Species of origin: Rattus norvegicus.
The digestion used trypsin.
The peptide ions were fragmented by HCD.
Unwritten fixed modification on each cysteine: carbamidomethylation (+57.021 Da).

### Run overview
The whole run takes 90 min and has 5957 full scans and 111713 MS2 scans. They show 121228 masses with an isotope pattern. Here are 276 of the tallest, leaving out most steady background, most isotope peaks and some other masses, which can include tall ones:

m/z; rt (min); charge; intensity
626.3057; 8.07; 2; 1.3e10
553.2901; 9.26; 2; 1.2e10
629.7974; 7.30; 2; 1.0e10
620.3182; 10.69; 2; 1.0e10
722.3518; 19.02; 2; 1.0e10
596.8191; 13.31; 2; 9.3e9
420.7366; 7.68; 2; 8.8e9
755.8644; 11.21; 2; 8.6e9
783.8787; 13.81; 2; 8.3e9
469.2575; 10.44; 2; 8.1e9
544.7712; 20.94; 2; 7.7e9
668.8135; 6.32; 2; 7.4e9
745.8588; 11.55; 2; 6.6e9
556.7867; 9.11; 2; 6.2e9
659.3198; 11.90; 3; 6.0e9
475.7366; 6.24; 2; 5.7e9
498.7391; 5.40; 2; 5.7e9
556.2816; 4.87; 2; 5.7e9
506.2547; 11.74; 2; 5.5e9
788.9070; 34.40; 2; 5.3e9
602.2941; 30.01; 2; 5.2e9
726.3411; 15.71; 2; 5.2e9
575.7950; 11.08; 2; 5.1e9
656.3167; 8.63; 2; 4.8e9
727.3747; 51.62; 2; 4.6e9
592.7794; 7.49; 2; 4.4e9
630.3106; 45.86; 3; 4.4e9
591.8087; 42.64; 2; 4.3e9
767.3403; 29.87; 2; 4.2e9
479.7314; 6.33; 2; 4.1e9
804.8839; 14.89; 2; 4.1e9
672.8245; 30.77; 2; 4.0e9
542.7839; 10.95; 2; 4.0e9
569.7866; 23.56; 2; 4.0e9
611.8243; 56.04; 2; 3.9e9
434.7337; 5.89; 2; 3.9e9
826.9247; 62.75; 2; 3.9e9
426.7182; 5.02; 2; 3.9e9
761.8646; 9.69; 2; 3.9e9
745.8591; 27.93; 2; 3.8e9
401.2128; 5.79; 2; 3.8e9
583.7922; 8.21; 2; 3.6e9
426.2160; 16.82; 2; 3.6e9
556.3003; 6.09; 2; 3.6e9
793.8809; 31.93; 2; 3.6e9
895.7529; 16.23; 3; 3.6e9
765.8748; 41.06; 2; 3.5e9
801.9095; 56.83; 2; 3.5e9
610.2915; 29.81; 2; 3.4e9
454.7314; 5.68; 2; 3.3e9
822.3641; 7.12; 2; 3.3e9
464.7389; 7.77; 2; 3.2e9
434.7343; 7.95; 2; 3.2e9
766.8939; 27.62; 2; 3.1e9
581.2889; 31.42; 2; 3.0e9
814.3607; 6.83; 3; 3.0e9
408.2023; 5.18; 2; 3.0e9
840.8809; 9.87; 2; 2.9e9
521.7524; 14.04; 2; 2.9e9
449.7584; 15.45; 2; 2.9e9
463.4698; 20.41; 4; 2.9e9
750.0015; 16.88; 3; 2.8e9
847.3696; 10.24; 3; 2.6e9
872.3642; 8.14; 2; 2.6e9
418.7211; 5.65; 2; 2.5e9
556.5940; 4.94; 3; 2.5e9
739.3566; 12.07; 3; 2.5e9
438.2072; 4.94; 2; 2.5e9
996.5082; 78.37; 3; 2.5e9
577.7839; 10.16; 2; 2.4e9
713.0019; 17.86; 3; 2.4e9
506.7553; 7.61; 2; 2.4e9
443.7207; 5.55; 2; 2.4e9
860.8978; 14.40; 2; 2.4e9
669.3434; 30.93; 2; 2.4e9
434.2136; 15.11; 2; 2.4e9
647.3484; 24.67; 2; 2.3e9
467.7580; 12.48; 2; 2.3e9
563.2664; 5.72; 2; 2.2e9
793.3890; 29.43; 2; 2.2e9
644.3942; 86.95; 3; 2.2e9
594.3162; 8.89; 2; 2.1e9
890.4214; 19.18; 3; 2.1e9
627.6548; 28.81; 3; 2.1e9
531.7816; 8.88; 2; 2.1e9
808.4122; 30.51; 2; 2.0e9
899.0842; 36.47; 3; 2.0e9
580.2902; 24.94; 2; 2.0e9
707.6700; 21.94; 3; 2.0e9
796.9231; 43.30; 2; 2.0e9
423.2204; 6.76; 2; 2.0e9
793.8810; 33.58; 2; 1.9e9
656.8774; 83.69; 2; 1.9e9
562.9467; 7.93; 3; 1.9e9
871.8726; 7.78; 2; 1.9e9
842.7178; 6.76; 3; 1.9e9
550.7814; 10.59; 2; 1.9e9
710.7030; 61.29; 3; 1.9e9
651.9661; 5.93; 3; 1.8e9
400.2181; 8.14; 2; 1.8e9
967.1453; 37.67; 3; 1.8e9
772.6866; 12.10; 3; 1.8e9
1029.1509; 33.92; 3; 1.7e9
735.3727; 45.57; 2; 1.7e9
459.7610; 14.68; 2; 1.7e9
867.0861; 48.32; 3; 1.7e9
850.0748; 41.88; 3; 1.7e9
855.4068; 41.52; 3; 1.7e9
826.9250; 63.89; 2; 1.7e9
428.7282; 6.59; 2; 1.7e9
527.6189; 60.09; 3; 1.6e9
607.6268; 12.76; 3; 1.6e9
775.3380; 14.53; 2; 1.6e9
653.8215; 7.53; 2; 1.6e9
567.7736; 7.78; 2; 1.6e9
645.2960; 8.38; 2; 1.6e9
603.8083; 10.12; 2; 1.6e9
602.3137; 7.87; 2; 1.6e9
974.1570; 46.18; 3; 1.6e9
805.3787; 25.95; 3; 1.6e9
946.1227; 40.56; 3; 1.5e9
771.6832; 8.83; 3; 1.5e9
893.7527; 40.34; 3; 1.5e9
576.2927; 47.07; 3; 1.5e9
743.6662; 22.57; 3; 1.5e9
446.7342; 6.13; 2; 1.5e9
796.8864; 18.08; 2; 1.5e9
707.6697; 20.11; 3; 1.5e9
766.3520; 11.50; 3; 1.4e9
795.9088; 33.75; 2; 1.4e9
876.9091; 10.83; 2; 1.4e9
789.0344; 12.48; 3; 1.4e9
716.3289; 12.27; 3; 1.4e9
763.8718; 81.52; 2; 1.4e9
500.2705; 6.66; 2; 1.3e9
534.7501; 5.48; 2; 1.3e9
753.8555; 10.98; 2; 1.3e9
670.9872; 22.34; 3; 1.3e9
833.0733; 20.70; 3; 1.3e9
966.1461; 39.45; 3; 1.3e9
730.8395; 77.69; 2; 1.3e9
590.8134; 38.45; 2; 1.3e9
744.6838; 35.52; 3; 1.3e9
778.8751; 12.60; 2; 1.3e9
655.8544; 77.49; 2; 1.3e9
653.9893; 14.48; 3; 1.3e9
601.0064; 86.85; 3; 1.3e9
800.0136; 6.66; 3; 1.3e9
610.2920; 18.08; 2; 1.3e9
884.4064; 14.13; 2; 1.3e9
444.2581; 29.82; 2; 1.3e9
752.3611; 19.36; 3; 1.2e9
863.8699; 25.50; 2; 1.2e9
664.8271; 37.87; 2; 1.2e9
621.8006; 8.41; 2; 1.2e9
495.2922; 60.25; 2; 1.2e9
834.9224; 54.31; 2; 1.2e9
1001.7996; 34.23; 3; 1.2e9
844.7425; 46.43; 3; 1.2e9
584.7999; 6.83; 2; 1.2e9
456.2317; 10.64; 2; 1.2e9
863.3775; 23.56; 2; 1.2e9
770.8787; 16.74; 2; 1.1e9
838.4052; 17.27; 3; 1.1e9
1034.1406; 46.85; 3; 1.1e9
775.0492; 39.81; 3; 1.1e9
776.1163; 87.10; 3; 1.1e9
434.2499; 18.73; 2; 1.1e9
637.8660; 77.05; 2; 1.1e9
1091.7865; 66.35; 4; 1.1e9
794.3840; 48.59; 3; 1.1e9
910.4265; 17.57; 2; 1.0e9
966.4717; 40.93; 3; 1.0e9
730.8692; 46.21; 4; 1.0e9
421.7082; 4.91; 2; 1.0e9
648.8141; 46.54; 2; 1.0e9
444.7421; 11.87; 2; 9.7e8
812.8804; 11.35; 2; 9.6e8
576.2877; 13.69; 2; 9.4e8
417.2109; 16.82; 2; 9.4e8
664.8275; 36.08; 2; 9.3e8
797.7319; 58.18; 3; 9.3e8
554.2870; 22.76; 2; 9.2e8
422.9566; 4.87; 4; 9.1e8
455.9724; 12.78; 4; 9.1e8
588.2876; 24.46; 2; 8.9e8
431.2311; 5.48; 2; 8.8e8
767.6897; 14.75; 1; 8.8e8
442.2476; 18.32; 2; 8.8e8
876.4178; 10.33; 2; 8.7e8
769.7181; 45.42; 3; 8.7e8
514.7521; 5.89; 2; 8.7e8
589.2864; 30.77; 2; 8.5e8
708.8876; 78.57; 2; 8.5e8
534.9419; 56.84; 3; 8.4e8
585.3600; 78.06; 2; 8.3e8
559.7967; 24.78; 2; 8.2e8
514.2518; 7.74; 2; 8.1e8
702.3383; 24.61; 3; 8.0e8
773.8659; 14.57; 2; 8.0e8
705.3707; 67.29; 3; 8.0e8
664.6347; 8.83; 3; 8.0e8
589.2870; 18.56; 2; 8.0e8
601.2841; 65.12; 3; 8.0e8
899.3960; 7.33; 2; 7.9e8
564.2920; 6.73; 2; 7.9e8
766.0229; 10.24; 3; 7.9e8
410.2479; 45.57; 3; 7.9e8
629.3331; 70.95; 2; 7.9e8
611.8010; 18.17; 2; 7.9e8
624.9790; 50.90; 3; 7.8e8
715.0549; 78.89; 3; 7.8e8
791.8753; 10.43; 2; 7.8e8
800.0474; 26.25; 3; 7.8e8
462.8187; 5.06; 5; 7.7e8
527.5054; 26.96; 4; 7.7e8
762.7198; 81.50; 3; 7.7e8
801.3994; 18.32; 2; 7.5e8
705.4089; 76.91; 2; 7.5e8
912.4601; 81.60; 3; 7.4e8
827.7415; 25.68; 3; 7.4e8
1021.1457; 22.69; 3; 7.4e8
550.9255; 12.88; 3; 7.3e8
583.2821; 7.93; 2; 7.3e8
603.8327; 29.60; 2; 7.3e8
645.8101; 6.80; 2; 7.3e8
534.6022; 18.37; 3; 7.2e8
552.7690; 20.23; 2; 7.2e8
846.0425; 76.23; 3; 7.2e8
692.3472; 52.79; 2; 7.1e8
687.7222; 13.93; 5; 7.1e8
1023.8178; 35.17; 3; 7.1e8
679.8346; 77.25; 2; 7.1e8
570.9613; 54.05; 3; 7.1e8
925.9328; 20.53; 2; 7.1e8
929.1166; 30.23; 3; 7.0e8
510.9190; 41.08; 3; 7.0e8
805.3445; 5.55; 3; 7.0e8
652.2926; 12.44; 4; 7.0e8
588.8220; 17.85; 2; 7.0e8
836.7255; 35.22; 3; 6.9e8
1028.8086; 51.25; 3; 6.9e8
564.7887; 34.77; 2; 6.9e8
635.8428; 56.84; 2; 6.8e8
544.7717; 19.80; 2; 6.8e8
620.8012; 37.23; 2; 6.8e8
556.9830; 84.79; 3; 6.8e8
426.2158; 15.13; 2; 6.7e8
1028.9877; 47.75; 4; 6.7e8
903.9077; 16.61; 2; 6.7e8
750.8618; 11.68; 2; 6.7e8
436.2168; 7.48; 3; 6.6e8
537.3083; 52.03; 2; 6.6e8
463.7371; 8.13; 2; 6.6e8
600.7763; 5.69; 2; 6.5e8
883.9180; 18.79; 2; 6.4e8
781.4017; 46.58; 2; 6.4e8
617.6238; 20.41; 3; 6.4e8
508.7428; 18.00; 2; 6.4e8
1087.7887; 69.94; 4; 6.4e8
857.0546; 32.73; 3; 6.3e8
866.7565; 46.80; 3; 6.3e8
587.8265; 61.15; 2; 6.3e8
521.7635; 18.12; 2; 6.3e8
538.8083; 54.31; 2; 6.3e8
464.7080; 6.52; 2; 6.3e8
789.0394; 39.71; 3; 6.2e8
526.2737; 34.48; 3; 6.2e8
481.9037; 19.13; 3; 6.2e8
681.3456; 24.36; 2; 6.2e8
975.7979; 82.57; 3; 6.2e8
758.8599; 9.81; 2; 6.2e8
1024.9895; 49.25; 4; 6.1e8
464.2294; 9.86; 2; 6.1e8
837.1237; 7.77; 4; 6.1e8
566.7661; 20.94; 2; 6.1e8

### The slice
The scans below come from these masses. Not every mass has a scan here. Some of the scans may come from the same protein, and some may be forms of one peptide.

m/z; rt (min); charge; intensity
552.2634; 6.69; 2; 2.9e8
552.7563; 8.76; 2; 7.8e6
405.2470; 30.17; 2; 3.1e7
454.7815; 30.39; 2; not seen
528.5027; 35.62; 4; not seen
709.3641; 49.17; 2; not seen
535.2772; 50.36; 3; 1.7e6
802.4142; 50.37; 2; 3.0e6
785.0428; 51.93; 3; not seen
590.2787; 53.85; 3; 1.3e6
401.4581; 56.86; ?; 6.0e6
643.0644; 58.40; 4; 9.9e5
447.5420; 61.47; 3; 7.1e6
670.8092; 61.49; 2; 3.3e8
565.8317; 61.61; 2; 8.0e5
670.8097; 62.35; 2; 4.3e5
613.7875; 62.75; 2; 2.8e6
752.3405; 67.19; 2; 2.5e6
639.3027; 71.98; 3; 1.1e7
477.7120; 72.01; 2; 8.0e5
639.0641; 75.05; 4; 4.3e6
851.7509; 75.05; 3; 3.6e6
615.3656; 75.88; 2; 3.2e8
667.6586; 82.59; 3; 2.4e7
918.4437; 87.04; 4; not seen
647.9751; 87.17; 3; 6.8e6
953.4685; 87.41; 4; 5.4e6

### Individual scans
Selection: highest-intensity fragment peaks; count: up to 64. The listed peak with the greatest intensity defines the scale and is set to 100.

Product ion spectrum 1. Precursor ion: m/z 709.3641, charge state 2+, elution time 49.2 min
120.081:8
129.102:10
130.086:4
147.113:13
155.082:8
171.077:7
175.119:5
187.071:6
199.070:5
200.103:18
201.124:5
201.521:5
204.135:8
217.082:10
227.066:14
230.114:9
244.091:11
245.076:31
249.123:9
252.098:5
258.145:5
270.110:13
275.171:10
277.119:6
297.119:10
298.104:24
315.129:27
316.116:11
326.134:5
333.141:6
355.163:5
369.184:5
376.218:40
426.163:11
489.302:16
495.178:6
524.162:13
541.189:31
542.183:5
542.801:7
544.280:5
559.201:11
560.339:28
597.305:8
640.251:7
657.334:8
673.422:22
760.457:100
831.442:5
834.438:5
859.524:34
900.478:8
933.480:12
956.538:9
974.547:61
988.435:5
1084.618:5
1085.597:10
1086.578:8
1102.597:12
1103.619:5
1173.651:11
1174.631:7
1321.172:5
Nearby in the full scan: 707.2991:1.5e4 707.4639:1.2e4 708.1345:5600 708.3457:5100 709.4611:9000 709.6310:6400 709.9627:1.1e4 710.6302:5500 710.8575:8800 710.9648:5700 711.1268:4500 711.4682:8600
Candidate peptides:
1) EDAQDVSLALTQK (firm, 99%)
Protein: Collagen alpha-3(VI) chain (Col6a3, A0A8I6AHL9)
Marked peaks: 129.102 y1-18 | 130.086 y1-17 | 147.113 y1 | 187.071 DA internal | 200.103 AQ internal | 201.124 SL internal | 217.082 a2 | 227.066 b2-18 | 230.114 TQ internal | 244.091 QD internal | 245.076 b2 | 258.145 y2-17 | 275.171 y2 | 298.104 b3-18 | 315.129 DAQ internal | 316.116 b3 | 376.218 y3 | 426.163 b4-18 | 489.302 y4 | 541.189 b5-18 | 542.801 y10-18^2 | 559.201 b5 | 560.339 y5 | 640.251 b6-18 | 673.422 y6 | 760.457 y7 | 859.524 y8 | 956.538 y9-18 | 974.547 y9 | 1085.597 y10-17 | 1102.597 y10 | 1173.651 y11

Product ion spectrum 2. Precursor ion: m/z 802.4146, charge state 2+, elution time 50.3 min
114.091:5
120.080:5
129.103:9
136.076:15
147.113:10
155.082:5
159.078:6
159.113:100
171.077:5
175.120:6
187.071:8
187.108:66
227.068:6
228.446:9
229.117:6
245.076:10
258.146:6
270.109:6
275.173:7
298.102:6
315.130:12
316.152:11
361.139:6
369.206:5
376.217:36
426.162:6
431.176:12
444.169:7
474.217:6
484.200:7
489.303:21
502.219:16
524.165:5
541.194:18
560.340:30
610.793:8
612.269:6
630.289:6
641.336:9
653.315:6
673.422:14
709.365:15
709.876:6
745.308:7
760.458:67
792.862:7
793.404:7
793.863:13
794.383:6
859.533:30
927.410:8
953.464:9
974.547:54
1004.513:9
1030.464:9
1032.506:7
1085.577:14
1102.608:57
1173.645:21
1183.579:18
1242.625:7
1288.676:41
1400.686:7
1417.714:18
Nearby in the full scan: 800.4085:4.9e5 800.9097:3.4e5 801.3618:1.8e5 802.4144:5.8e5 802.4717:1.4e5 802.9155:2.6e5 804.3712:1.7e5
Against scan 1, this peptide measures about 186.10 Da heavier. Shared peaks include that scan's y4, y5, y6, y7, y8, y9, y10 and y11. Shifted by that mass: scan 1's b2 to 431.176 (b4 here), b3 to 502.219 (b5 here), b5 to 745.308 (b7 here).
Candidate peptides:
1) SVEDAQDVSLALTQK (firm, 99%)
Protein: Collagen alpha-3(VI) chain (Col6a3, A0A8I6AHL9)
Marked peaks: 129.103 y1-18 | 147.113 y1 | 159.078 DA-28 internal | 159.113 a2 | 187.071 DA internal | 187.108 b2 | 227.068 ED-18 internal | 229.117 VE internal | 245.076 ED internal | 258.146 y2-17 | 275.173 y2 | 315.130 DAQ internal | 316.152 b3 | 376.217 y3 | 431.176 b4 | 474.217 a5 | 484.200 b5-18 | 489.303 y4 | 502.219 b5 | 560.340 y5 | 612.269 b6-18 | 673.422 y6 | 709.365 y13^2 | 745.308 b7 | 760.458 y7 | 793.404 precursor-18^2 | 859.533 y8 | 974.547 y9 | 1085.577 y10-17 | 1102.608 y10 | 1173.645 y11 | 1288.676 y12 | 1400.686 y13-17 | 1417.714 y13

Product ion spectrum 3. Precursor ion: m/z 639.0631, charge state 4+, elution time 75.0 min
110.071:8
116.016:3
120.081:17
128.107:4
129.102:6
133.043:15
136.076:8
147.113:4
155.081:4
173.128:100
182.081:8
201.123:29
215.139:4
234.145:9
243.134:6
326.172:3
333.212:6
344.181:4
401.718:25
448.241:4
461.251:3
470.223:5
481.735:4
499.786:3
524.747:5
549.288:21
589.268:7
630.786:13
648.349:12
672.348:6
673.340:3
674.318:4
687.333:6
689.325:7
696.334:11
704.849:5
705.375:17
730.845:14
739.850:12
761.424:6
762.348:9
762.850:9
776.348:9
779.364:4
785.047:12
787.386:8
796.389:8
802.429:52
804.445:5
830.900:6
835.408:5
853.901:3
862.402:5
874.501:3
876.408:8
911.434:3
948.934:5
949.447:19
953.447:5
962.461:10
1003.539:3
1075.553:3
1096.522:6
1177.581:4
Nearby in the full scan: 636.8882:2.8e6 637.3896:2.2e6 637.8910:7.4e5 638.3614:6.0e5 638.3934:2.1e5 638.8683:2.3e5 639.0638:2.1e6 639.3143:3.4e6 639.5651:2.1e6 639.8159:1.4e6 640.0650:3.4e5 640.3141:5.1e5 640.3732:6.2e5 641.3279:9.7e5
Candidate peptides:
1) TVLETLHDAMHETLCPGVTDVSK (firm, 99%)
Protein: Collagen alpha-3(VI) chain (Col6a3, A0A8I6AHL9)
Marked peaks: 110.071 imm H | 129.102 y1-18 | 133.043 imm C(cam) | 147.113 y1 | 155.081 PG internal | 173.128 a2 | 201.123 b2 | 215.139 TL internal | 234.145 y2 | 243.134 LE internal | 326.172 LET-18 internal | 333.212 y3 | 344.181 LET internal | 401.718 y8^2 | 448.241 y4 | 470.223 PGVTD internal | 481.735 y9^2 | 549.288 y5 | 648.349 y6 | 689.325 b12^2 | 705.375 y7 | 730.845 b13-18^2 | 739.850 b13^2 | 785.047 y21^3 | 796.389 b14^2 | 802.429 y8 | 876.408 b15^2 | 948.934 y17^2 | 953.447 b17^2 | 962.461 y9 | 1075.553 y10

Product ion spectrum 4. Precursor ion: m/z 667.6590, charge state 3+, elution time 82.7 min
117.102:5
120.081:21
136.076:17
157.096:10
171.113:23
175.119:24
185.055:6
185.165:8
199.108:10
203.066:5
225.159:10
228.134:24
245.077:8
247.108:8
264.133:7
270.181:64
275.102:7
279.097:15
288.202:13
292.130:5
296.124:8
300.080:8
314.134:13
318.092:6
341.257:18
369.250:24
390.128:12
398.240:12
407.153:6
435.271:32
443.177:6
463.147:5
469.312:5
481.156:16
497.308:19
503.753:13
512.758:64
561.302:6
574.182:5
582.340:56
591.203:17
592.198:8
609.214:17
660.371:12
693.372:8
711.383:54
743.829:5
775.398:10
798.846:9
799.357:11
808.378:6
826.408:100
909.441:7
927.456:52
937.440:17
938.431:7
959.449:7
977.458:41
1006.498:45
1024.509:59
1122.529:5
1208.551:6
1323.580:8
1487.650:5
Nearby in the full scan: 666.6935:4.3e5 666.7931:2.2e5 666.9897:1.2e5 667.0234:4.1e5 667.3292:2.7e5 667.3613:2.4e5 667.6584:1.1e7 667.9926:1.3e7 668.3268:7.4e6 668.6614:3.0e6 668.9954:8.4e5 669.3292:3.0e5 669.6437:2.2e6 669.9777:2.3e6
Candidate peptides:
1) VGLVQYN(deam)SDPTDEFFLR (firm, 98%)
Protein: Collagen alpha-3(VI) chain (Col6a3, A0A8I6AHL9)
Marked peaks: 120.081 imm F | 136.076 imm Y | 157.096 b2 | 171.113 GL internal | 175.119 y1 | 185.055 N(deam)S-18 internal | 199.108 PT internal | 203.066 N(deam)S internal | 228.134 VQ internal | 245.077 DE internal | 264.133 QY-28 internal | 270.181 b3 | 279.097 YN(deam) internal | 288.202 y2 | 292.130 QY internal | 296.124 DPT-18 internal | 300.080 N(deam)SD-18 internal | 314.134 DPT internal | 318.092 N(deam)SD internal | 341.257 a4 | 369.250 b4 | 398.240 GLVQ internal | 407.153 QYN(deam) internal | 435.271 y3 | 443.177 PTDE internal | 469.312 a5 | 481.156 YN(deam)SD internal | 497.308 b5 | 503.753 y8-18^2 | 512.758 y8^2 | 582.340 y4 | 660.371 b6 | 693.372 y5-18 | 711.383 y5 | 743.829 y12-18^2 | 775.398 b7 | 826.408 y6 | 909.441 y7-18 | 927.456 y7 | 959.449 b9-18 | 977.458 b9 | 1006.498 y8-18 | 1024.509 y8 | 1208.551 y10-18 | 1323.580 y11-18

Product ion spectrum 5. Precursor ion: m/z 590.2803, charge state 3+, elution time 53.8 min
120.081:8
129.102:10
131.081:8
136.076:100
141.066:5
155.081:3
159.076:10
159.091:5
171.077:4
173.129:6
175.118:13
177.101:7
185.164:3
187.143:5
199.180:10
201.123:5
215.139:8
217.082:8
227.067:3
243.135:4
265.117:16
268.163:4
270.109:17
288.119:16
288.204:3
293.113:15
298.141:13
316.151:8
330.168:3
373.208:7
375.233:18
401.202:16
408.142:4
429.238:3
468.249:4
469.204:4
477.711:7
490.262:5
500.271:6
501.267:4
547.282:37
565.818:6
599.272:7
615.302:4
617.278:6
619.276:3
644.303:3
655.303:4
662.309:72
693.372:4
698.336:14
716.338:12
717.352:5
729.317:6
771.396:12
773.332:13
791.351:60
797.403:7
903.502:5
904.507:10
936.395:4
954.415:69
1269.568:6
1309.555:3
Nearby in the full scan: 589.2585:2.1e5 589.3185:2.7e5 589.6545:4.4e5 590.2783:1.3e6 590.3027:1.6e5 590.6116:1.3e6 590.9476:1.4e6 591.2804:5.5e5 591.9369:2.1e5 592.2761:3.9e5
Candidate peptides:
1) ASEIVDTVYEDGDSIR (firm, 99%)
Protein: Collagen alpha-3(VI) chain (Col6a3, A0A8I6AHL9)
Marked peaks: 131.081 a2 | 136.076 imm Y | 141.066 b2-18 | 159.076 b2 | 173.129 TV-28 internal | 175.118 y1 | 201.123 TV internal | 215.139 EI-28 internal | 217.082 SE internal | 243.135 EI internal | 265.117 YE-28 internal | 270.109 b3-18 | 288.119 b3 | 288.204 y2 | 293.113 YE internal | 298.141 VDT-18 internal | 316.151 VDT internal | 330.168 SEI internal | 373.208 a4 | 375.233 y3 | 401.202 b4 | 408.142 YED internal | 477.711 y8^2 | 490.262 y4 | 500.271 b5 | 547.282 y5 | 615.302 b6 | 644.303 y6-18 | 662.309 y6 | 698.336 b7-18 | 716.338 b7 | 791.351 y7 | 797.403 b8-18 | 936.395 y8-18 | 954.415 y8 | 1269.568 y11

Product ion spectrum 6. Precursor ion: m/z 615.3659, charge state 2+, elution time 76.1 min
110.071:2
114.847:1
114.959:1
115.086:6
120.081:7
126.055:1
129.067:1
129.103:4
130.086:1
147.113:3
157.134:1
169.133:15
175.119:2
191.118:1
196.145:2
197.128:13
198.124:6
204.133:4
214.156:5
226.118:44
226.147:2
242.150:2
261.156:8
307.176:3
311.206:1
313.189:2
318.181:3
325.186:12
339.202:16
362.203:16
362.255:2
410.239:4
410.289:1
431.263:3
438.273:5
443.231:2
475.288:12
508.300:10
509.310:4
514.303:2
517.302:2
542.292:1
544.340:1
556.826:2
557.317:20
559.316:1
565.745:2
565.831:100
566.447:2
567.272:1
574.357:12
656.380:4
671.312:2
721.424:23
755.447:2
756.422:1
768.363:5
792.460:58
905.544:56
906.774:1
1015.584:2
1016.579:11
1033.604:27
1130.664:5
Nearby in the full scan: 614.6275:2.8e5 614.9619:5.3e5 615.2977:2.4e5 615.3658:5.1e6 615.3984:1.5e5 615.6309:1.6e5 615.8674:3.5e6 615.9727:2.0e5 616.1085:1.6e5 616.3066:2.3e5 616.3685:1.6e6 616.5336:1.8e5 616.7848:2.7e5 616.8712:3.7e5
Candidate peptides:
1) VPQIAFVITGGK (firm, 99%)
Protein: Collagen alpha-3(VI) chain (Col6a3, A0A8I6AHL9)
Marked peaks: 120.081 imm F | 129.103 y1-18 | 130.086 y1-17 | 147.113 y1 | 169.133 a2 | 197.128 b2 | 198.124 PQ-28 internal | 204.133 y2 | 214.156 QI-28 internal | 226.118 PQ internal | 242.150 QI internal | 261.156 y3 | 307.176 b3-18 | 313.189 QIA internal | 318.181 AFV internal | 325.186 b3 | 339.202 PQI internal | 362.203 y4 | 410.239 PQIA internal | 431.263 IAFV internal | 438.273 b4 | 475.288 y5 | 508.300 y10-18^2 | 509.310 b5 | 517.302 y10^2 | 556.826 y11-18^2 | 557.317 y11-17^2 | 565.831 y11^2 | 574.357 y6 | 656.380 b6 | 721.424 y7 | 755.447 b7 | 792.460 y8 | 905.544 y9 | 1015.584 y10-18 | 1016.579 y10-17 | 1033.604 y10 | 1130.664 y11

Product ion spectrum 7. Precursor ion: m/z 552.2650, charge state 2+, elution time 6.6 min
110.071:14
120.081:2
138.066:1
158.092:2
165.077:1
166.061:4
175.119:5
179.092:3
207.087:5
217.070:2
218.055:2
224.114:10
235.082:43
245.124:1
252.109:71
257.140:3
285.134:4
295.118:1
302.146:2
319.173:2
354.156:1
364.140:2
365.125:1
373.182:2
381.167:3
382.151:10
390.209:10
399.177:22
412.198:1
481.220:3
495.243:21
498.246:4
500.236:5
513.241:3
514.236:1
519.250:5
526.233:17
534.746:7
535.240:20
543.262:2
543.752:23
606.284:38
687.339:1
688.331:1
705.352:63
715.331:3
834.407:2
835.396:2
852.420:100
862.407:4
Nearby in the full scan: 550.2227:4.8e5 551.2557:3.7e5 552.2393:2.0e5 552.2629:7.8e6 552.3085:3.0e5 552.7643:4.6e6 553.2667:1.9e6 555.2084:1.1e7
Candidate peptides:
1) NHFVSEAGSR (firm, 99%)
Protein: Collagen alpha-3(VI) chain (Col6a3, A0A8I6AHL9)
Marked peaks: 110.071 imm H | 120.081 imm F | 158.092 y1-17 | 175.119 y1 | 224.114 a2 | 235.082 b2-17 | 245.124 y2-17 | 252.109 b2 | 257.140 HF-28 internal | 285.134 HF internal | 302.146 y3-17 | 319.173 y3 | 373.182 y4-17 | 381.167 b3-18 | 382.151 b3-17 | 390.209 y4 | 399.177 b3 | 481.220 b4-17 | 495.243 y9^2 | 498.246 b4 | 519.250 y5 | 543.262 precursor-18^2 | 543.752 precursor-17^2 | 606.284 y6 | 687.339 y7-18 | 688.331 y7-17 | 705.352 y7 | 834.407 y8-18 | 835.396 y8-17 | 852.420 y8

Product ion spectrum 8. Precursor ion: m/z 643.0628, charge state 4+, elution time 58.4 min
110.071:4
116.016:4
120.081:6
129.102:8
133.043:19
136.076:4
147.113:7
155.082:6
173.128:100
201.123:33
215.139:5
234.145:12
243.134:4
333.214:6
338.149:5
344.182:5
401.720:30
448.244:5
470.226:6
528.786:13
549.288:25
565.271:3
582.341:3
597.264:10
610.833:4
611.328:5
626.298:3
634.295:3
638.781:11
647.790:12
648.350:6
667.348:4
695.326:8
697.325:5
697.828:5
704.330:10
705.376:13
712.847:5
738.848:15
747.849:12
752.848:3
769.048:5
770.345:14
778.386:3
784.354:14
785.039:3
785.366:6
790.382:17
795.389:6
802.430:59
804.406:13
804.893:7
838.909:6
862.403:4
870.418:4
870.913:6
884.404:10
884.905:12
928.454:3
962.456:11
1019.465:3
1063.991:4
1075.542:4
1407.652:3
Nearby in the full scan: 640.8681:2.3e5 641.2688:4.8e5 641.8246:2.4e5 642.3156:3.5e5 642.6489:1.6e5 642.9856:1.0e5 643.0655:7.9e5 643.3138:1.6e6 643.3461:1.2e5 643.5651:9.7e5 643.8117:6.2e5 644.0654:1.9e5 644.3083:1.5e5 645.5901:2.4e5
Relative to scan 3, this peptide measures about 16.00 Da heavier. Recurring here: scan 3's y4, y5, y6, y7, y8, y8^2, y9 and y10. Shifted by that mass, divided by the ion's charge: scan 3's b12^2 to 697.325, b13^2 to 747.849, b15^2 to 884.404, y21^3 to 790.382.
Candidate peptides:
1) TVLETLHDAM(ox)HETLCPGVTDVSK (good, 90%)
2) TVLETLH(ox)DAMHETLCPGVTDVSK (speculative, 5%)
3) TVLETLHDAMH(ox)ETLCPGVTDVSK (speculative, 5%)
Protein: Collagen alpha-3(VI) chain (Col6a3, A0A8I6AHL9)
Marked peaks, taking the likeliest candidate: 110.071 imm H | 129.102 y1-18 | 133.043 imm C(cam) | 147.113 y1 | 155.082 PG internal | 173.128 a2 | 201.123 b2 | 215.139 TL internal | 234.145 y2 | 243.134 LE internal | 333.214 y3 | 344.182 y7-18^2 | 401.720 y8^2 | 448.244 y4 | 470.226 PGVTD internal | 549.288 y5 | 648.350 y6 | 697.325 b12^2 | 697.828 b12^2 iso1 | 705.376 y7 | 712.847 y13-18^2 | 738.848 b13-18^2 | 747.849 b13^2 | 790.382 y21^3 | 795.389 b14-18^2 | 802.430 y8 | 884.404 b15^2 | 884.905 b15^2 iso1 | 962.456 y9 | 1063.991 y19^2 | 1075.542 y10

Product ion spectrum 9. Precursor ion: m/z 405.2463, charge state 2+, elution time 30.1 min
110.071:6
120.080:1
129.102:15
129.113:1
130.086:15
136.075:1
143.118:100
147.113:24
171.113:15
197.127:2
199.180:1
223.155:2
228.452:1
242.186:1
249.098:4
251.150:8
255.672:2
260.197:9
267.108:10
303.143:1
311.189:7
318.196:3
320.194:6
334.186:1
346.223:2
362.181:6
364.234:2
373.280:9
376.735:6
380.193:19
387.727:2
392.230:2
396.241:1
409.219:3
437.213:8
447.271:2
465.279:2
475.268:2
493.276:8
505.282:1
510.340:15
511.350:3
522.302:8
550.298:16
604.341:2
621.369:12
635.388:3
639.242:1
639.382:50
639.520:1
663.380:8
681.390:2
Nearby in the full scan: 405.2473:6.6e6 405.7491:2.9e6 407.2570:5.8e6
Candidate peptides:
1) GIEHLLK (firm, 99%)
Protein: Collagen alpha-3(VI) chain (Col6a3, A0A8I6AHL9)
Marked peaks: 110.071 imm H | 129.102 y1-18 | 130.086 y1-17 | 143.118 a2 | 147.113 y1 | 171.113 b2 | 223.155 HL-28 internal | 242.186 y2-18 | 249.098 EH-18 internal | 251.150 HL internal | 255.672 y4^2 | 260.197 y2 | 267.108 EH internal | 311.189 y5-18^2 | 320.194 y5^2 | 362.181 IEH-18 internal | 364.234 HLL internal | 373.280 y3 | 376.735 y6^2 | 380.193 IEH internal | 396.241 precursor-18^2 | 409.219 a4 | 437.213 b4 | 493.276 IEHL internal | 510.340 y4 | 522.302 a5 | 550.298 b5 | 621.369 y5-18 | 635.388 a6 | 639.382 y5 | 663.380 b6

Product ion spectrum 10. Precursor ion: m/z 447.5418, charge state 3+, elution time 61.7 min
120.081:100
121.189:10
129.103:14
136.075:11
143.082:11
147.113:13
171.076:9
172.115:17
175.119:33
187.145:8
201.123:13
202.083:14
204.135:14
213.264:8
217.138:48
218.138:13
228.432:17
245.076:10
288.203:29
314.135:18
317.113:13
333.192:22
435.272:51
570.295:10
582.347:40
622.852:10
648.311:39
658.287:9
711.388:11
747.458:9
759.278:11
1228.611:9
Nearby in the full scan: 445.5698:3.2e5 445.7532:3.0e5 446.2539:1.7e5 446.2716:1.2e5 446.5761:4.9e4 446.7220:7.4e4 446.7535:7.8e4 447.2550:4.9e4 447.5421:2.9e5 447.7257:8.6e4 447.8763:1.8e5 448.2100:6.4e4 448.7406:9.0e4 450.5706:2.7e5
Compared with scan 4, the neutral mass is about 660.35 Da lighter. Recurring here: scan 4's y1, y2, y3, y4 and y5. Moved by the same mass: that scan's b9 to 317.113 (b3 here).
Candidate peptides:
1) NSDPTDEFFLR (firm, 99%)
Protein: Collagen alpha-3(VI) chain (Col6a3, A0A8I6AHL9)
Marked peaks: 120.081 imm F | 175.119 y1 | 202.083 b2 | 218.138 y3^2 | 245.076 DE internal | 288.203 y2 | 314.135 DPT internal | 317.113 b3 | 435.272 y3 | 582.347 y4 | 711.388 y5 | 759.278 b7

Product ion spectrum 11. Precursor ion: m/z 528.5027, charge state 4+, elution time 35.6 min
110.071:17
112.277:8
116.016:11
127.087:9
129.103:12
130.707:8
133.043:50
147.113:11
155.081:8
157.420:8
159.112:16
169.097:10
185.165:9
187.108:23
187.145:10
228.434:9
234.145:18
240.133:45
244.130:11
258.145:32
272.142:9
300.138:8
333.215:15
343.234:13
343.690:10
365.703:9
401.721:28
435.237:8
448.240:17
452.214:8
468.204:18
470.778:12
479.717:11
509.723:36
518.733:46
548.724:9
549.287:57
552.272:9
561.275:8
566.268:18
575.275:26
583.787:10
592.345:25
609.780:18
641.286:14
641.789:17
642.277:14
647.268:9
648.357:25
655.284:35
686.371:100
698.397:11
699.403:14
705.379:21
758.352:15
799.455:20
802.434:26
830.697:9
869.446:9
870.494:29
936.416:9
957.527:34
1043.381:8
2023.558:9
Relative to scan 3, this peptide measures about 442.24 Da lighter. Shared peaks include that scan's y2, y3, y4, y5, y6, y7, y8 and y8^2. Shifted by that mass, divided by the ion's charge: scan 3's b12^2 to 468.204 (b8^2 here), b13^2 to 518.733 (b9^2 here), b14^2 to 575.275 (b10^2 here), b15^2 to 655.284 (b11^2 here).
Candidate peptides:
1) TLHDAMHETLCPGVTDVSK (firm, 99%)
Protein: Collagen alpha-3(VI) chain (Col6a3, A0A8I6AHL9)
Marked peaks: 110.071 imm H | 129.103 y1-18 | 133.043 imm C(cam) | 147.113 y1 | 187.145 a2 | 234.145 y2 | 240.133 GVT-18 internal | 258.145 GVT internal | 333.215 y3 | 401.721 y8^2 | 448.240 y4 | 468.204 b8^2 | 509.723 b9-18^2 | 518.733 b9^2 | 549.287 y5 | 566.268 b10-18^2 | 575.275 b10^2 | 648.357 y6 | 655.284 b11^2 | 705.379 y7 | 802.434 y8

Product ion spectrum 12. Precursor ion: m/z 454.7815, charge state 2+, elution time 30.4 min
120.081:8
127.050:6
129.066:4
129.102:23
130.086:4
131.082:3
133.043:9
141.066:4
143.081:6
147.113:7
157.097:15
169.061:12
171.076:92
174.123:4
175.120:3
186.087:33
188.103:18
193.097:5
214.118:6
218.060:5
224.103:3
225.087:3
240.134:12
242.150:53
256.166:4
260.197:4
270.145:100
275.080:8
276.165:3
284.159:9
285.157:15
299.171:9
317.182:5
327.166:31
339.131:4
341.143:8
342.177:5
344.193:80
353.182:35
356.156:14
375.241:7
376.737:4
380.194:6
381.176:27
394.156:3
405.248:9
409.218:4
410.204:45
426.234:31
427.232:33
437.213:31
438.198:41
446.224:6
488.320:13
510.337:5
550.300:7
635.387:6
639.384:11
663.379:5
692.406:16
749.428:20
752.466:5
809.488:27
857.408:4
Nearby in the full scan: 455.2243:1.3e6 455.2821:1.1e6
Against scan 9, the neutral mass is about 99.07 Da heavier. Recurring here: scan 9's y1, y2, y4, y5 and y6^2.
Candidate peptides:
1) VGIEHLLK (good, 90%)
Protein: Collagen alpha-3(VI) chain (Col6a3, A0A8I6AHL9)
Marked peaks: 129.102 a2 | 130.086 y1-17 | 147.113 y1 | 157.097 b2 | 260.197 y2 | 376.737 y6^2 | 405.248 y7^2 | 510.337 y4 | 639.384 y5 | 752.466 y6 | 809.488 y7

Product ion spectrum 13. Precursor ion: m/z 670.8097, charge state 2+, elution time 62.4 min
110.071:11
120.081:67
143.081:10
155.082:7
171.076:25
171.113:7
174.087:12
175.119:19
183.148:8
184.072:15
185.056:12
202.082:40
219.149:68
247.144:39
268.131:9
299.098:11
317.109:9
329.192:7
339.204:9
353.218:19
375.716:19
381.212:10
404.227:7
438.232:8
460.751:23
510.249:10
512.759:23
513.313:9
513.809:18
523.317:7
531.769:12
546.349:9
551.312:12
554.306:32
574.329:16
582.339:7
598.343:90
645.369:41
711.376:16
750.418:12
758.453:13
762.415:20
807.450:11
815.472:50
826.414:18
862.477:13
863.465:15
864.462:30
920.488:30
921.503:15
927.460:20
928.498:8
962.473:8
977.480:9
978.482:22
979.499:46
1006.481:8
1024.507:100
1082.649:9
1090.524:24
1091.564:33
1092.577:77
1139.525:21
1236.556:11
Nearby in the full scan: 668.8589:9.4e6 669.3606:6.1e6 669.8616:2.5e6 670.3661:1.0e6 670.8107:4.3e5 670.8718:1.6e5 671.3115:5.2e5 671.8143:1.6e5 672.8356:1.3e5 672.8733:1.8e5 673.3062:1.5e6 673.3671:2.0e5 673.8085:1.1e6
The same neutral mass as scan 10, in a different charge state. Recurring here: that scan's b2, b3, y1, y4 and y5.
Candidate peptides:
1) NSDPTDEFFLR (firm, 99%)
Protein: Collagen alpha-3(VI) chain (Col6a3, A0A8I6AHL9)
Marked peaks: 120.081 imm F | 174.087 a2 | 175.119 y1 | 184.072 b2-18 | 185.056 b2-17 | 202.082 b2 | 299.098 b3-18 | 317.109 b3 | 512.759 y8^2 | 582.339 y4 | 711.376 y5 | 826.414 y6 | 927.460 y7 | 1006.481 y8-18 | 1024.507 y8 | 1139.525 y9

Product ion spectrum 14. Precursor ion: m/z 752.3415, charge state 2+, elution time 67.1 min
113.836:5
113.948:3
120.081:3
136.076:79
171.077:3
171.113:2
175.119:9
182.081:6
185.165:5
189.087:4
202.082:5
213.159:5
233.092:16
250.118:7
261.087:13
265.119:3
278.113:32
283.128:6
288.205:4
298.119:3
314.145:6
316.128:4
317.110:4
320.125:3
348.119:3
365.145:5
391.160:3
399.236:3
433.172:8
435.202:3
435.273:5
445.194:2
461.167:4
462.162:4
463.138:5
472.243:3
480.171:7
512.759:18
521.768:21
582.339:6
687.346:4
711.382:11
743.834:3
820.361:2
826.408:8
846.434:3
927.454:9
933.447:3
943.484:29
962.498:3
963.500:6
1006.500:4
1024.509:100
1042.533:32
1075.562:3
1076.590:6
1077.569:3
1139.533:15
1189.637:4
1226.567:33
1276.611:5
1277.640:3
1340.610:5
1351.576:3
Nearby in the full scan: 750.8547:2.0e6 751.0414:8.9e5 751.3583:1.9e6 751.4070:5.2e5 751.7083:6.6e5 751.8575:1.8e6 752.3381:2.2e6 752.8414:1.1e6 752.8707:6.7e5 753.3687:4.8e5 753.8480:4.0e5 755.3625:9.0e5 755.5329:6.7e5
Compared with scan 13, this peptide measures about 163.06 Da heavier. Shared peaks include scan 13's y1, y4, y5, y6, y7, y8, y8^2 and y9. Shifted by that mass: that scan's b2 to 365.145 (b3 here), b3 to 480.171 (b4 here).
Candidate peptides:
1) YNSDPTDEFFLR (firm, 99%)
Protein: Collagen alpha-3(VI) chain (Col6a3, A0A8I6AHL9)
Marked peaks: 120.081 imm F | 136.076 imm Y | 175.119 y1 | 202.082 NS internal | 250.118 a2 | 261.087 b2-17 | 278.113 b2 | 288.205 y2 | 317.110 NSD internal | 348.119 b3-17 | 365.145 b3 | 435.273 y3 | 462.162 b4-18 | 480.171 b4 | 512.759 y8^2 | 582.339 y4 | 711.382 y5 | 743.834 precursor-17^2 | 826.408 y6 | 927.454 y7 | 1006.500 y8-18 | 1024.509 y8 | 1139.533 y9 | 1226.567 y10 | 1340.610 y11

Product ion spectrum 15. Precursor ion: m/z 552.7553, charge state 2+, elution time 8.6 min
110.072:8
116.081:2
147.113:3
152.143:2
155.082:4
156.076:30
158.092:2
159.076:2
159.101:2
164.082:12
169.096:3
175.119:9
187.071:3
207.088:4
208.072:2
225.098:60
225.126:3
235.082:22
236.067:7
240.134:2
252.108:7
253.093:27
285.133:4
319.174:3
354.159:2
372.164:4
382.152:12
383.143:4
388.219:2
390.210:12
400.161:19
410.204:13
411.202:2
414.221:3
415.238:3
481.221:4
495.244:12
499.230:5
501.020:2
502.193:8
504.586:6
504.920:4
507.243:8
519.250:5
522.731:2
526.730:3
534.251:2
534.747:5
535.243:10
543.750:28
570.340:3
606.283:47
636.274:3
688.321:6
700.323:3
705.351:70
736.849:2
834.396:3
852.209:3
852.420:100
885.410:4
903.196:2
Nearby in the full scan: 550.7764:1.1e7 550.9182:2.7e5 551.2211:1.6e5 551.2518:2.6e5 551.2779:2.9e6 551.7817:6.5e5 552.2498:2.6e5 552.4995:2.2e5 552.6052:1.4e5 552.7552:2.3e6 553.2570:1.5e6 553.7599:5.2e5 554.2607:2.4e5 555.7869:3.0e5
Against scan 7, the neutral mass is about 0.98 Da heavier. Shared peaks include scan 7's y1, y3, y4, y5, y6, y7, y8 and y9^2. Moved by the same mass: that scan's b2 to 253.093, b3 to 400.161, b4 to 499.230.
Candidate peptides:
1) N(deam)HFVSEAGSR (firm, 99%)
Protein: Collagen alpha-3(VI) chain (Col6a3, A0A8I6AHL9)
Marked peaks: 110.072 imm H | 158.092 y1-17 | 175.119 y1 | 225.098 a2 | 235.082 b2-18 | 236.067 b2-17 | 253.093 b2 | 285.133 HF internal | 319.174 y3 | 372.164 a3 | 382.152 b3-18 | 390.210 y4 | 400.161 b3 | 481.221 b4-18 | 495.244 y9^2 | 499.230 b4 | 519.250 y5 | 543.750 precursor-18^2 | 606.283 y6 | 688.321 y7-17 | 705.351 y7 | 852.420 y8

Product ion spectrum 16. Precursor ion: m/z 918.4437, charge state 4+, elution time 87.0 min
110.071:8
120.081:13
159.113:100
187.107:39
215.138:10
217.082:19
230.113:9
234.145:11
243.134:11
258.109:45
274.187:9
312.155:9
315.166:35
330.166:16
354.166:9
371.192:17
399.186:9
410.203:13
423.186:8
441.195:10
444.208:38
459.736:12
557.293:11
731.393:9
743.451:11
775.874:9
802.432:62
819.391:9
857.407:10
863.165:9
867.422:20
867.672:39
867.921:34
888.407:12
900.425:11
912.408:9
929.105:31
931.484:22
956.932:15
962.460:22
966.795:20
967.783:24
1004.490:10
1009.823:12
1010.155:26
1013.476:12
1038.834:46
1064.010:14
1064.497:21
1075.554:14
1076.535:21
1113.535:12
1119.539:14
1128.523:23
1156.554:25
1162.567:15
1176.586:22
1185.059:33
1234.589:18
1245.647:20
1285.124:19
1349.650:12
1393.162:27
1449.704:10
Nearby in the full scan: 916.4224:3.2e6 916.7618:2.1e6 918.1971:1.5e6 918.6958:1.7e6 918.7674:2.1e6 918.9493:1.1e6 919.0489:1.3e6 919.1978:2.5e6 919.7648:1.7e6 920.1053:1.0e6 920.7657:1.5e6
Compared with scan 8, this peptide measures about 1101.52 Da heavier. Recurring here: scan 8's y2, y8, y9, y10 and y19^2.
Candidate peptides:
1) SVQELSELSETVLETLHDAM(ox)HETLCPGVTDVSK (good, 95%)
Protein: Collagen alpha-3(VI) chain (Col6a3, A0A8I6AHL9)
Marked peaks: 110.071 imm H | 159.113 a2 | 187.107 b2 | 215.138 TL internal | 217.082 SE internal | 230.113 QE-28 internal | 234.145 y2 | 243.134 EL internal | 258.109 QE internal | 312.155 ELS-18 internal | 315.166 b3 | 330.166 ELS internal | 371.192 QEL internal | 444.208 b4 | 557.293 b5 | 802.432 y8 | 888.407 y16^2 | 929.105 y25^3 | 956.932 y17^2 | 962.460 y9 | 966.795 y26^3 | 1009.823 y27^3 | 1010.155 y27^3 iso1 | 1013.476 y18^2 | 1038.834 y28^3 | 1064.010 y19^2 | 1075.554 y10 | 1076.535 y29^3 | 1113.535 b30^3 | 1119.539 y30^3 | 1128.523 y20^2 | 1176.586 y11 | 1185.059 y21^2 | 1234.589 y22^2 | 1285.124 y23^2 | 1349.650 y24^2 | 1393.162 y25^2 | 1449.704 y26^2

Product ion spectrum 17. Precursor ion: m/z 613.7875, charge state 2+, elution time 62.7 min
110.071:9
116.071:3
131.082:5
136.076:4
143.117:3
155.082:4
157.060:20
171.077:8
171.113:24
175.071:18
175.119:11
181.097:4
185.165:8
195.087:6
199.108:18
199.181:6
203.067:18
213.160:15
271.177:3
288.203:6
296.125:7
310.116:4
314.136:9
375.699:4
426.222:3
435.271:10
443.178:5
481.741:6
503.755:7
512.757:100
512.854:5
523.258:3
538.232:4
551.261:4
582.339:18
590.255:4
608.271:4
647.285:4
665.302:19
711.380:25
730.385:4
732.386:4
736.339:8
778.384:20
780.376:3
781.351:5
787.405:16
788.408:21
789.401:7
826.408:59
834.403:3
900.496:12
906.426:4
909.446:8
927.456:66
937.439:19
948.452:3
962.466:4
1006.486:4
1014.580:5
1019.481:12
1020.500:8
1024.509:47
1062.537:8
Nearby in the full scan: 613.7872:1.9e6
Against scan 10, the neutral mass is about 114.04 Da lighter. Shared peaks include that scan's y1, y2, y3, y4 and y5. Shifted by that mass: scan 10's b3 to 203.067 (b2 here).
Candidate peptides:
1) SDPTDEFFLR (firm, 99%)
Protein: Collagen alpha-3(VI) chain (Col6a3, A0A8I6AHL9)
Marked peaks: 171.113 PT-28 internal | 175.071 a2 | 175.119 y1 | 181.097 PT-18 internal | 199.108 PT internal | 203.067 b2 | 271.177 y2-17 | 288.203 y2 | 296.125 DPT-18 internal | 314.136 DPT internal | 435.271 y3 | 443.178 PTDE internal | 503.755 y8-18^2 | 512.757 y8^2 | 582.339 y4 | 711.380 y5 | 826.408 y6 | 909.446 y7-18 | 927.456 y7 | 1024.509 y8

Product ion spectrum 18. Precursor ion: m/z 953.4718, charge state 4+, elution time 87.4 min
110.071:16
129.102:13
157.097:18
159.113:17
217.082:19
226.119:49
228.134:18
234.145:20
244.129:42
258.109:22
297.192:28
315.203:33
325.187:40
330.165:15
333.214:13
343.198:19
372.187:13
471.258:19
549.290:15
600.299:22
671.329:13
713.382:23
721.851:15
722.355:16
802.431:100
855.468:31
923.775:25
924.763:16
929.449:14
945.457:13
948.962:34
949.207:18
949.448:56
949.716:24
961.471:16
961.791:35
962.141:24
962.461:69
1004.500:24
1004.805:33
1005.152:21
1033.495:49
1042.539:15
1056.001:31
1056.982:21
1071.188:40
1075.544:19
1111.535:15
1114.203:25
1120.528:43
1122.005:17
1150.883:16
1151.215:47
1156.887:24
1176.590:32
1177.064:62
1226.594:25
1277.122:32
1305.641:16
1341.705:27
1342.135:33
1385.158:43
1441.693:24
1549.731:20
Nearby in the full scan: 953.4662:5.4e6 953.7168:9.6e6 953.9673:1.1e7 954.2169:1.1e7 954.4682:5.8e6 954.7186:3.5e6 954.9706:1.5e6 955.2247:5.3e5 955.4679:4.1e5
Relative to scan 3, the neutral mass is about 1257.63 Da heavier. The peaks in common include that scan's y2, y3, y5, y8, y9 and y10.
Candidate peptides:
1) VGSVQELSELSETVLETLHDAMHETLCPGVTDVSK (good, 90%)
Protein: Collagen alpha-3(VI) chain (Col6a3, A0A8I6AHL9)
Marked peaks: 110.071 imm H | 129.102 a2 | 157.097 b2 | 217.082 SE internal | 226.119 b3-18 | 228.134 VQ internal | 234.145 y2 | 244.129 b3 | 258.109 QE internal | 315.203 y3-18 | 325.187 b4-18 | 330.165 ELS internal | 333.214 y3 | 343.198 b4 | 372.187 GSVQ internal | 471.258 b5 | 549.290 y5 | 600.299 b6 | 713.382 b7 | 721.851 y13^2 | 722.355 y13^2 iso1 | 802.431 y8 | 923.775 y25^3 | 929.449 b9 | 948.962 precursor-18^4 | 949.207 precursor-17^4 | 961.471 y26^3 | 962.461 y9 | 1033.495 y28^3 | 1042.539 b10 | 1056.001 y19^2 | 1071.188 y29^3 | 1075.544 y10 | 1114.203 y30^3 | 1120.528 y20^2 | 1156.887 y31^3 | 1176.590 y11 | 1177.064 y21^2 | 1226.594 y22^2 | 1277.122 y23^2 | 1305.641 y12 | 1385.158 y25^2 | 1441.693 y26^2 | 1549.731 y28^2

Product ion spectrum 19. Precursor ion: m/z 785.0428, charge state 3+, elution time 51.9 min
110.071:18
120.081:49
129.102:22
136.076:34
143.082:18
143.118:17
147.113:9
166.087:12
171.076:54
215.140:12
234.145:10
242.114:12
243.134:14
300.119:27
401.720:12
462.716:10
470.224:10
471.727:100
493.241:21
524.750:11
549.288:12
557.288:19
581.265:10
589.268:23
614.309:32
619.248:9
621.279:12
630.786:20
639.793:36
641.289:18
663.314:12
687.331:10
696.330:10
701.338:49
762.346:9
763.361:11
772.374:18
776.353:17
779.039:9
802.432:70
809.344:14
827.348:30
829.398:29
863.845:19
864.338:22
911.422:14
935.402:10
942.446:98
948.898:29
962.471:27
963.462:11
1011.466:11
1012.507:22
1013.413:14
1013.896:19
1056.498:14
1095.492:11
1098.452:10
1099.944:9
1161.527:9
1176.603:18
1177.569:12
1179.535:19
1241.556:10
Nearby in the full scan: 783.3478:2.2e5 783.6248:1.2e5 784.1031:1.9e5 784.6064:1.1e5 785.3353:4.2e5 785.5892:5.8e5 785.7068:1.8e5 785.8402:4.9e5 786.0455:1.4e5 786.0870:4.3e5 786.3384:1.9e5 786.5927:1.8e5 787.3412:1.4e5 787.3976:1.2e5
Compared with scan 3, the neutral mass is about 200.12 Da lighter. The peaks in common include scan 3's y1, y2, y5, y8, y8^2 and y9. Moved by the same mass, divided by the ion's charge: that scan's b12^2 to 589.268 (b10^2 here), b13^2 to 639.793 (b11^2 here), b14^2 to 696.330 (b12^2 here), b15^2 to 776.353 (b13^2 here).
Candidate peptides:
1) LETLHDAMHETLCPGVTDVSK (firm, 99%)
Protein: Collagen alpha-3(VI) chain (Col6a3, A0A8I6AHL9)
Marked peaks: 110.071 imm H | 129.102 y1-18 | 147.113 y1 | 215.140 a2 | 234.145 y2 | 243.134 b2 | 401.720 y8^2 | 470.224 PGVTD internal | 524.750 b9^2 | 549.288 y5 | 589.268 b10^2 | 630.786 b11-18^2 | 639.793 b11^2 | 687.331 b12-18^2 | 696.330 b12^2 | 776.353 b13^2 | 779.039 precursor-18^3 | 802.432 y8 | 911.422 b8 | 962.471 y9 | 1176.603 y11

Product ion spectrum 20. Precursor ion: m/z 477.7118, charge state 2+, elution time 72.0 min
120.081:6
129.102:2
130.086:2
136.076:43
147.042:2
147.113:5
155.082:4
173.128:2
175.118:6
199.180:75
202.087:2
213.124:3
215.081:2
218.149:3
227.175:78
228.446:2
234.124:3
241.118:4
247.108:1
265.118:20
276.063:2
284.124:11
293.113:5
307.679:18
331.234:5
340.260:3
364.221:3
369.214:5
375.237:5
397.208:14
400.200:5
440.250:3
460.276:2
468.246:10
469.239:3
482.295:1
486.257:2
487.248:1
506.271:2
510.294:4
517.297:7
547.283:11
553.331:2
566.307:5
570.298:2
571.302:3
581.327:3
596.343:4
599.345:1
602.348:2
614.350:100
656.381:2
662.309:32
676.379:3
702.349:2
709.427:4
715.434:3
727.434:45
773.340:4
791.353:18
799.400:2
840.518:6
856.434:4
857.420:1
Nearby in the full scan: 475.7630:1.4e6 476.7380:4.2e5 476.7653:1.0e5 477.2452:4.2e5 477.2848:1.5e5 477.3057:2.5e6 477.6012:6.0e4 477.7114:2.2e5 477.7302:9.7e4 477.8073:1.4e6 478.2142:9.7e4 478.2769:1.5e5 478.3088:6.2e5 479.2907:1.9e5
Compared with scan 5, this peptide measures about 814.41 Da lighter. Shared peaks include that scan's y1, y3, y5, y6 and y7.
Candidate peptides:
1) YEDGDSIR (firm, 98%)
Protein: Collagen alpha-3(VI) chain (Col6a3, A0A8I6AHL9)
Marked peaks: 136.076 imm Y | 175.118 y1 | 265.118 a2 | 293.113 b2 | 375.237 y3 | 547.283 y5 | 662.309 y6 | 773.340 y7-18 | 791.353 y7

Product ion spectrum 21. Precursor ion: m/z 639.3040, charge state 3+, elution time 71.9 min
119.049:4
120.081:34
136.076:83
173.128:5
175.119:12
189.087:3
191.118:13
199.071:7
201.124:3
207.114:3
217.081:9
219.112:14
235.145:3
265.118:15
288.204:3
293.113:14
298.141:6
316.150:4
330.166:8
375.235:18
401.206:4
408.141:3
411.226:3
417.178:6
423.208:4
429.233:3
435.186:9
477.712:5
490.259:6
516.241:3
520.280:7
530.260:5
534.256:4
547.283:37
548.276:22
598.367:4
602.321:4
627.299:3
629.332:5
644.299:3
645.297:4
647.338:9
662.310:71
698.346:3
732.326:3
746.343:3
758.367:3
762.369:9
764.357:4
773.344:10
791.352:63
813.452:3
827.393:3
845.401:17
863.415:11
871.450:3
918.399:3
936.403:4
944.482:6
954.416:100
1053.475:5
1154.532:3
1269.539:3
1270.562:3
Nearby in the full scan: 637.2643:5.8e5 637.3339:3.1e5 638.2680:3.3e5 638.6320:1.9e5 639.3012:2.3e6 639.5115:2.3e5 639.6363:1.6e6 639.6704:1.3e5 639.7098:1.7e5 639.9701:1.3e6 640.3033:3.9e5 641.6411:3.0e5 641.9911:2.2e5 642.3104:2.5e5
Compared with scan 5, the neutral mass is about 147.07 Da heavier. The peaks in common include scan 5's y2, y3, y4, y5, y6, y7, y8 and y8^2. Shifted by that mass: that scan's b3 to 435.186 (b4 here), b4 to 548.276 (b5 here), b5 to 647.338 (b6 here), b6 to 762.369 (b7 here), b7 to 863.415 (b8 here).
Candidate peptides:
1) FASEIVDTVYEDGDSIR (firm, 99%)
Protein: Collagen alpha-3(VI) chain (Col6a3, A0A8I6AHL9)
Marked peaks: 120.081 imm F | 136.076 imm Y | 173.128 TV-28 internal | 175.119 y1 | 189.087 SE-28 internal | 191.118 a2 | 199.071 SE-18 internal | 201.124 TV internal | 217.081 SE internal | 219.112 b2 | 265.118 YE-28 internal | 288.204 y2 | 293.113 YE internal | 298.141 VDT-18 internal | 316.150 VDT internal | 330.166 SEI internal | 375.235 y3 | 401.206 ASEI internal | 408.141 YED internal | 417.178 b4-18 | 429.233 SEIV internal | 435.186 b4 | 477.712 y8^2 | 490.259 y4 | 530.260 b5-18 | 547.283 y5 | 548.276 b5 | 629.332 b6-18 | 644.299 y6-18 | 647.338 b6 | 662.310 y6 | 762.369 b7 | 773.344 y7-18 | 791.352 y7 | 845.401 b8-18 | 863.415 b8 | 936.403 y8-18 | 954.416 y8 | 1053.475 y9 | 1154.532 y10

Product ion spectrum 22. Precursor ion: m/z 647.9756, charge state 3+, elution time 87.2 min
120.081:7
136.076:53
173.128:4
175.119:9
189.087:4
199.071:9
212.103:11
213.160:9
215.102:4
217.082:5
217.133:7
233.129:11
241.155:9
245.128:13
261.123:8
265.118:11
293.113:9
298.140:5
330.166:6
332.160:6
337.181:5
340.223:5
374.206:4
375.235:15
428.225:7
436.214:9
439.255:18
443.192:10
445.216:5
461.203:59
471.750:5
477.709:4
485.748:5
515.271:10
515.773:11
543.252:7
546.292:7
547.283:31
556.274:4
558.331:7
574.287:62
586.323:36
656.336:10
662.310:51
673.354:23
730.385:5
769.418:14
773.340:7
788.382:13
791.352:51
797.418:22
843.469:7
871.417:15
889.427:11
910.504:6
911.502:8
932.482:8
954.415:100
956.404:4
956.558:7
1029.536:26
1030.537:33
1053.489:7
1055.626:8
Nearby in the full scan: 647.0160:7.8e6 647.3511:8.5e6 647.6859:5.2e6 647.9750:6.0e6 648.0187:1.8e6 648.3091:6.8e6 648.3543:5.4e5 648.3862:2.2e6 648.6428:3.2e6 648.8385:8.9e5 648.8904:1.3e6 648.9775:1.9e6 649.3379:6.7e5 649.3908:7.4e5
Compared with scan 21, this peptide measures about 26.01 Da heavier. Shared peaks include that scan's y1, y3, y5, y6, y7, y8, y8^2 and y9. Moved by the same mass: that scan's b2 to 245.128, b4 to 461.203, b5 to 574.287, b6 to 673.354, b7 to 788.382.
Candidate peptides:
1) (+26)-FASEIVDTVYEDGDSIR (fair, 80%)
Protein: Collagen alpha-3(VI) chain (Col6a3, A0A8I6AHL9), if the peptide is right
Marked peaks: 120.081 imm F | 136.076 imm Y | 175.119 y1 | 189.087 SE-28 internal | 199.071 SE-18 internal | 213.160 IV internal | 215.102 VD internal | 217.082 SE internal | 217.133 a2 | 245.128 b2 | 265.118 YE-28 internal | 293.113 YE internal | 330.166 SEI internal | 332.160 b3 | 375.235 y3 | 443.192 b4-18 | 461.203 b4 | 477.709 y8^2 | 546.292 a5 | 547.283 y5 | 556.274 b5-18 | 574.287 b5 | 662.310 y6 | 673.354 b6 | 773.340 y7-18 | 788.382 b7 | 791.352 y7 | 871.417 b8-18 | 889.427 b8 | 954.415 y8 | 1053.489 y9

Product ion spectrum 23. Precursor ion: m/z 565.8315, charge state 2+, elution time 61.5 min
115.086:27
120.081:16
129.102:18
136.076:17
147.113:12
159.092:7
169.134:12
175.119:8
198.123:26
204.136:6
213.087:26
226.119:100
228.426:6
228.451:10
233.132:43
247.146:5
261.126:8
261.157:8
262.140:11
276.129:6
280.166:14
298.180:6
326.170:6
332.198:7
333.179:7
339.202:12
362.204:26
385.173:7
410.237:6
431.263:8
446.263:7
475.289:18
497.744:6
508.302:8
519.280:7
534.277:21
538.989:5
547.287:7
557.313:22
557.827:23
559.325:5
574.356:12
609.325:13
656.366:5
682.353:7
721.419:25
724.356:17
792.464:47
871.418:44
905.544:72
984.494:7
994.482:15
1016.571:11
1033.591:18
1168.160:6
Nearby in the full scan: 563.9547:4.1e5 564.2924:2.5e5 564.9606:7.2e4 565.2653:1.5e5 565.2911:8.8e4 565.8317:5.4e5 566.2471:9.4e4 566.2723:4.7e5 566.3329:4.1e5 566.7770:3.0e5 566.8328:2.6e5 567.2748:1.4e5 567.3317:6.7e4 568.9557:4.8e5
Relative to scan 6, the neutral mass is about 99.07 Da lighter. Recurring here: scan 6's y3, y4, y5, y6, y7, y8, y9 and y10. Shifted by that mass: that scan's b3 to 226.119 (b2 here), b4 to 339.202 (b3 here), b5 to 410.237 (b4 here), b6 to 557.313 (b5 here), b7 to 656.366 (b6 here).
Candidate peptides:
1) PQIAFVITGGK (firm, 99%)
Protein: Collagen alpha-3(VI) chain (Col6a3, A0A8I6AHL9)
Marked peaks: 120.081 imm F | 129.102 y1-18 | 147.113 y1 | 198.123 a2 | 204.136 y2 | 226.119 b2 | 247.146 FV internal | 261.157 y3 | 332.198 IAF internal | 339.202 b3 | 362.204 y4 | 410.237 b4 | 431.263 IAFV internal | 475.289 y5 | 508.302 y10-18^2 | 557.313 b5 | 574.356 y6 | 656.366 b6 | 721.419 y7 | 792.464 y8 | 905.544 y9 | 1016.571 y10-17 | 1033.591 y10

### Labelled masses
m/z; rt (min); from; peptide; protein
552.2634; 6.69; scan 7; NHFVSEAGSR; Col6a3
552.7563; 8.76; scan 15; N(deam)HFVSEAGSR; Col6a3
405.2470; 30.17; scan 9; GIEHLLK; Col6a3
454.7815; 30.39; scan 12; VGIEHLLK; Col6a3
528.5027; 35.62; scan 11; TLHDAMHETLCPGVTDVSK; Col6a3
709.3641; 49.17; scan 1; EDAQDVSLALTQK; Col6a3
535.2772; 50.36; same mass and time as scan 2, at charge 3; SVEDAQDVSLALTQK; Col6a3
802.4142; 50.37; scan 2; SVEDAQDVSLALTQK; Col6a3
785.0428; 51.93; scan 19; LETLHDAMHETLCPGVTDVSK; Col6a3
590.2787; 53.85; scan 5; ASEIVDTVYEDGDSIR; Col6a3
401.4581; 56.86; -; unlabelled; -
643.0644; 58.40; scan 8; TVLETLHDAM(ox)HETLCPGVTDVSK (site uncertain); Col6a3
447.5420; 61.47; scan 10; NSDPTDEFFLR; Col6a3
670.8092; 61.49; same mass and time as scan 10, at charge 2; NSDPTDEFFLR; Col6a3
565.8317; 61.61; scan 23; PQIAFVITGGK; Col6a3
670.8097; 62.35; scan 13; NSDPTDEFFLR; Col6a3
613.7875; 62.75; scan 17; SDPTDEFFLR; Col6a3
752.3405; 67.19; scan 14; YNSDPTDEFFLR; Col6a3
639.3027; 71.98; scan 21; FASEIVDTVYEDGDSIR; Col6a3
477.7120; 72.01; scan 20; YEDGDSIR; Col6a3
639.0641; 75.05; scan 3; TVLETLHDAMHETLCPGVTDVSK; Col6a3
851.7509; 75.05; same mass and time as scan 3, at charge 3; TVLETLHDAMHETLCPGVTDVSK; Col6a3
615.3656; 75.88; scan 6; VPQIAFVITGGK; Col6a3
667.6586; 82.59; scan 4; VGLVQYN(deam)SDPTDEFFLR; Col6a3
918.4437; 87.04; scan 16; SVQELSELSETVLETLHDAM(ox)HETLCPGVTDVSK; Col6a3
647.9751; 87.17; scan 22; (+26)-FASEIVDTVYEDGDSIR (uncertain); Col6a3, if the peptide is right
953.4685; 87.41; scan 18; VGSVQELSELSETVLETLHDAMHETLCPGVTDVSK; Col6a3

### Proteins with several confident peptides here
- Scans 1, 2, 3, 4, 5, 6, 7, 8, 9, 10, 11, 12, 13, 14, 15, 16, 17, 18, 19, 20, 21 and 23: 19 peptides of Collagen alpha-3(VI) chain (Col6a3, A0A8I6AHL9). These scans cover residues 1658-1691, 1718-1735, 1740-1766 and 1796-1830 of its 3316 residues. Scan 22 may belong here too.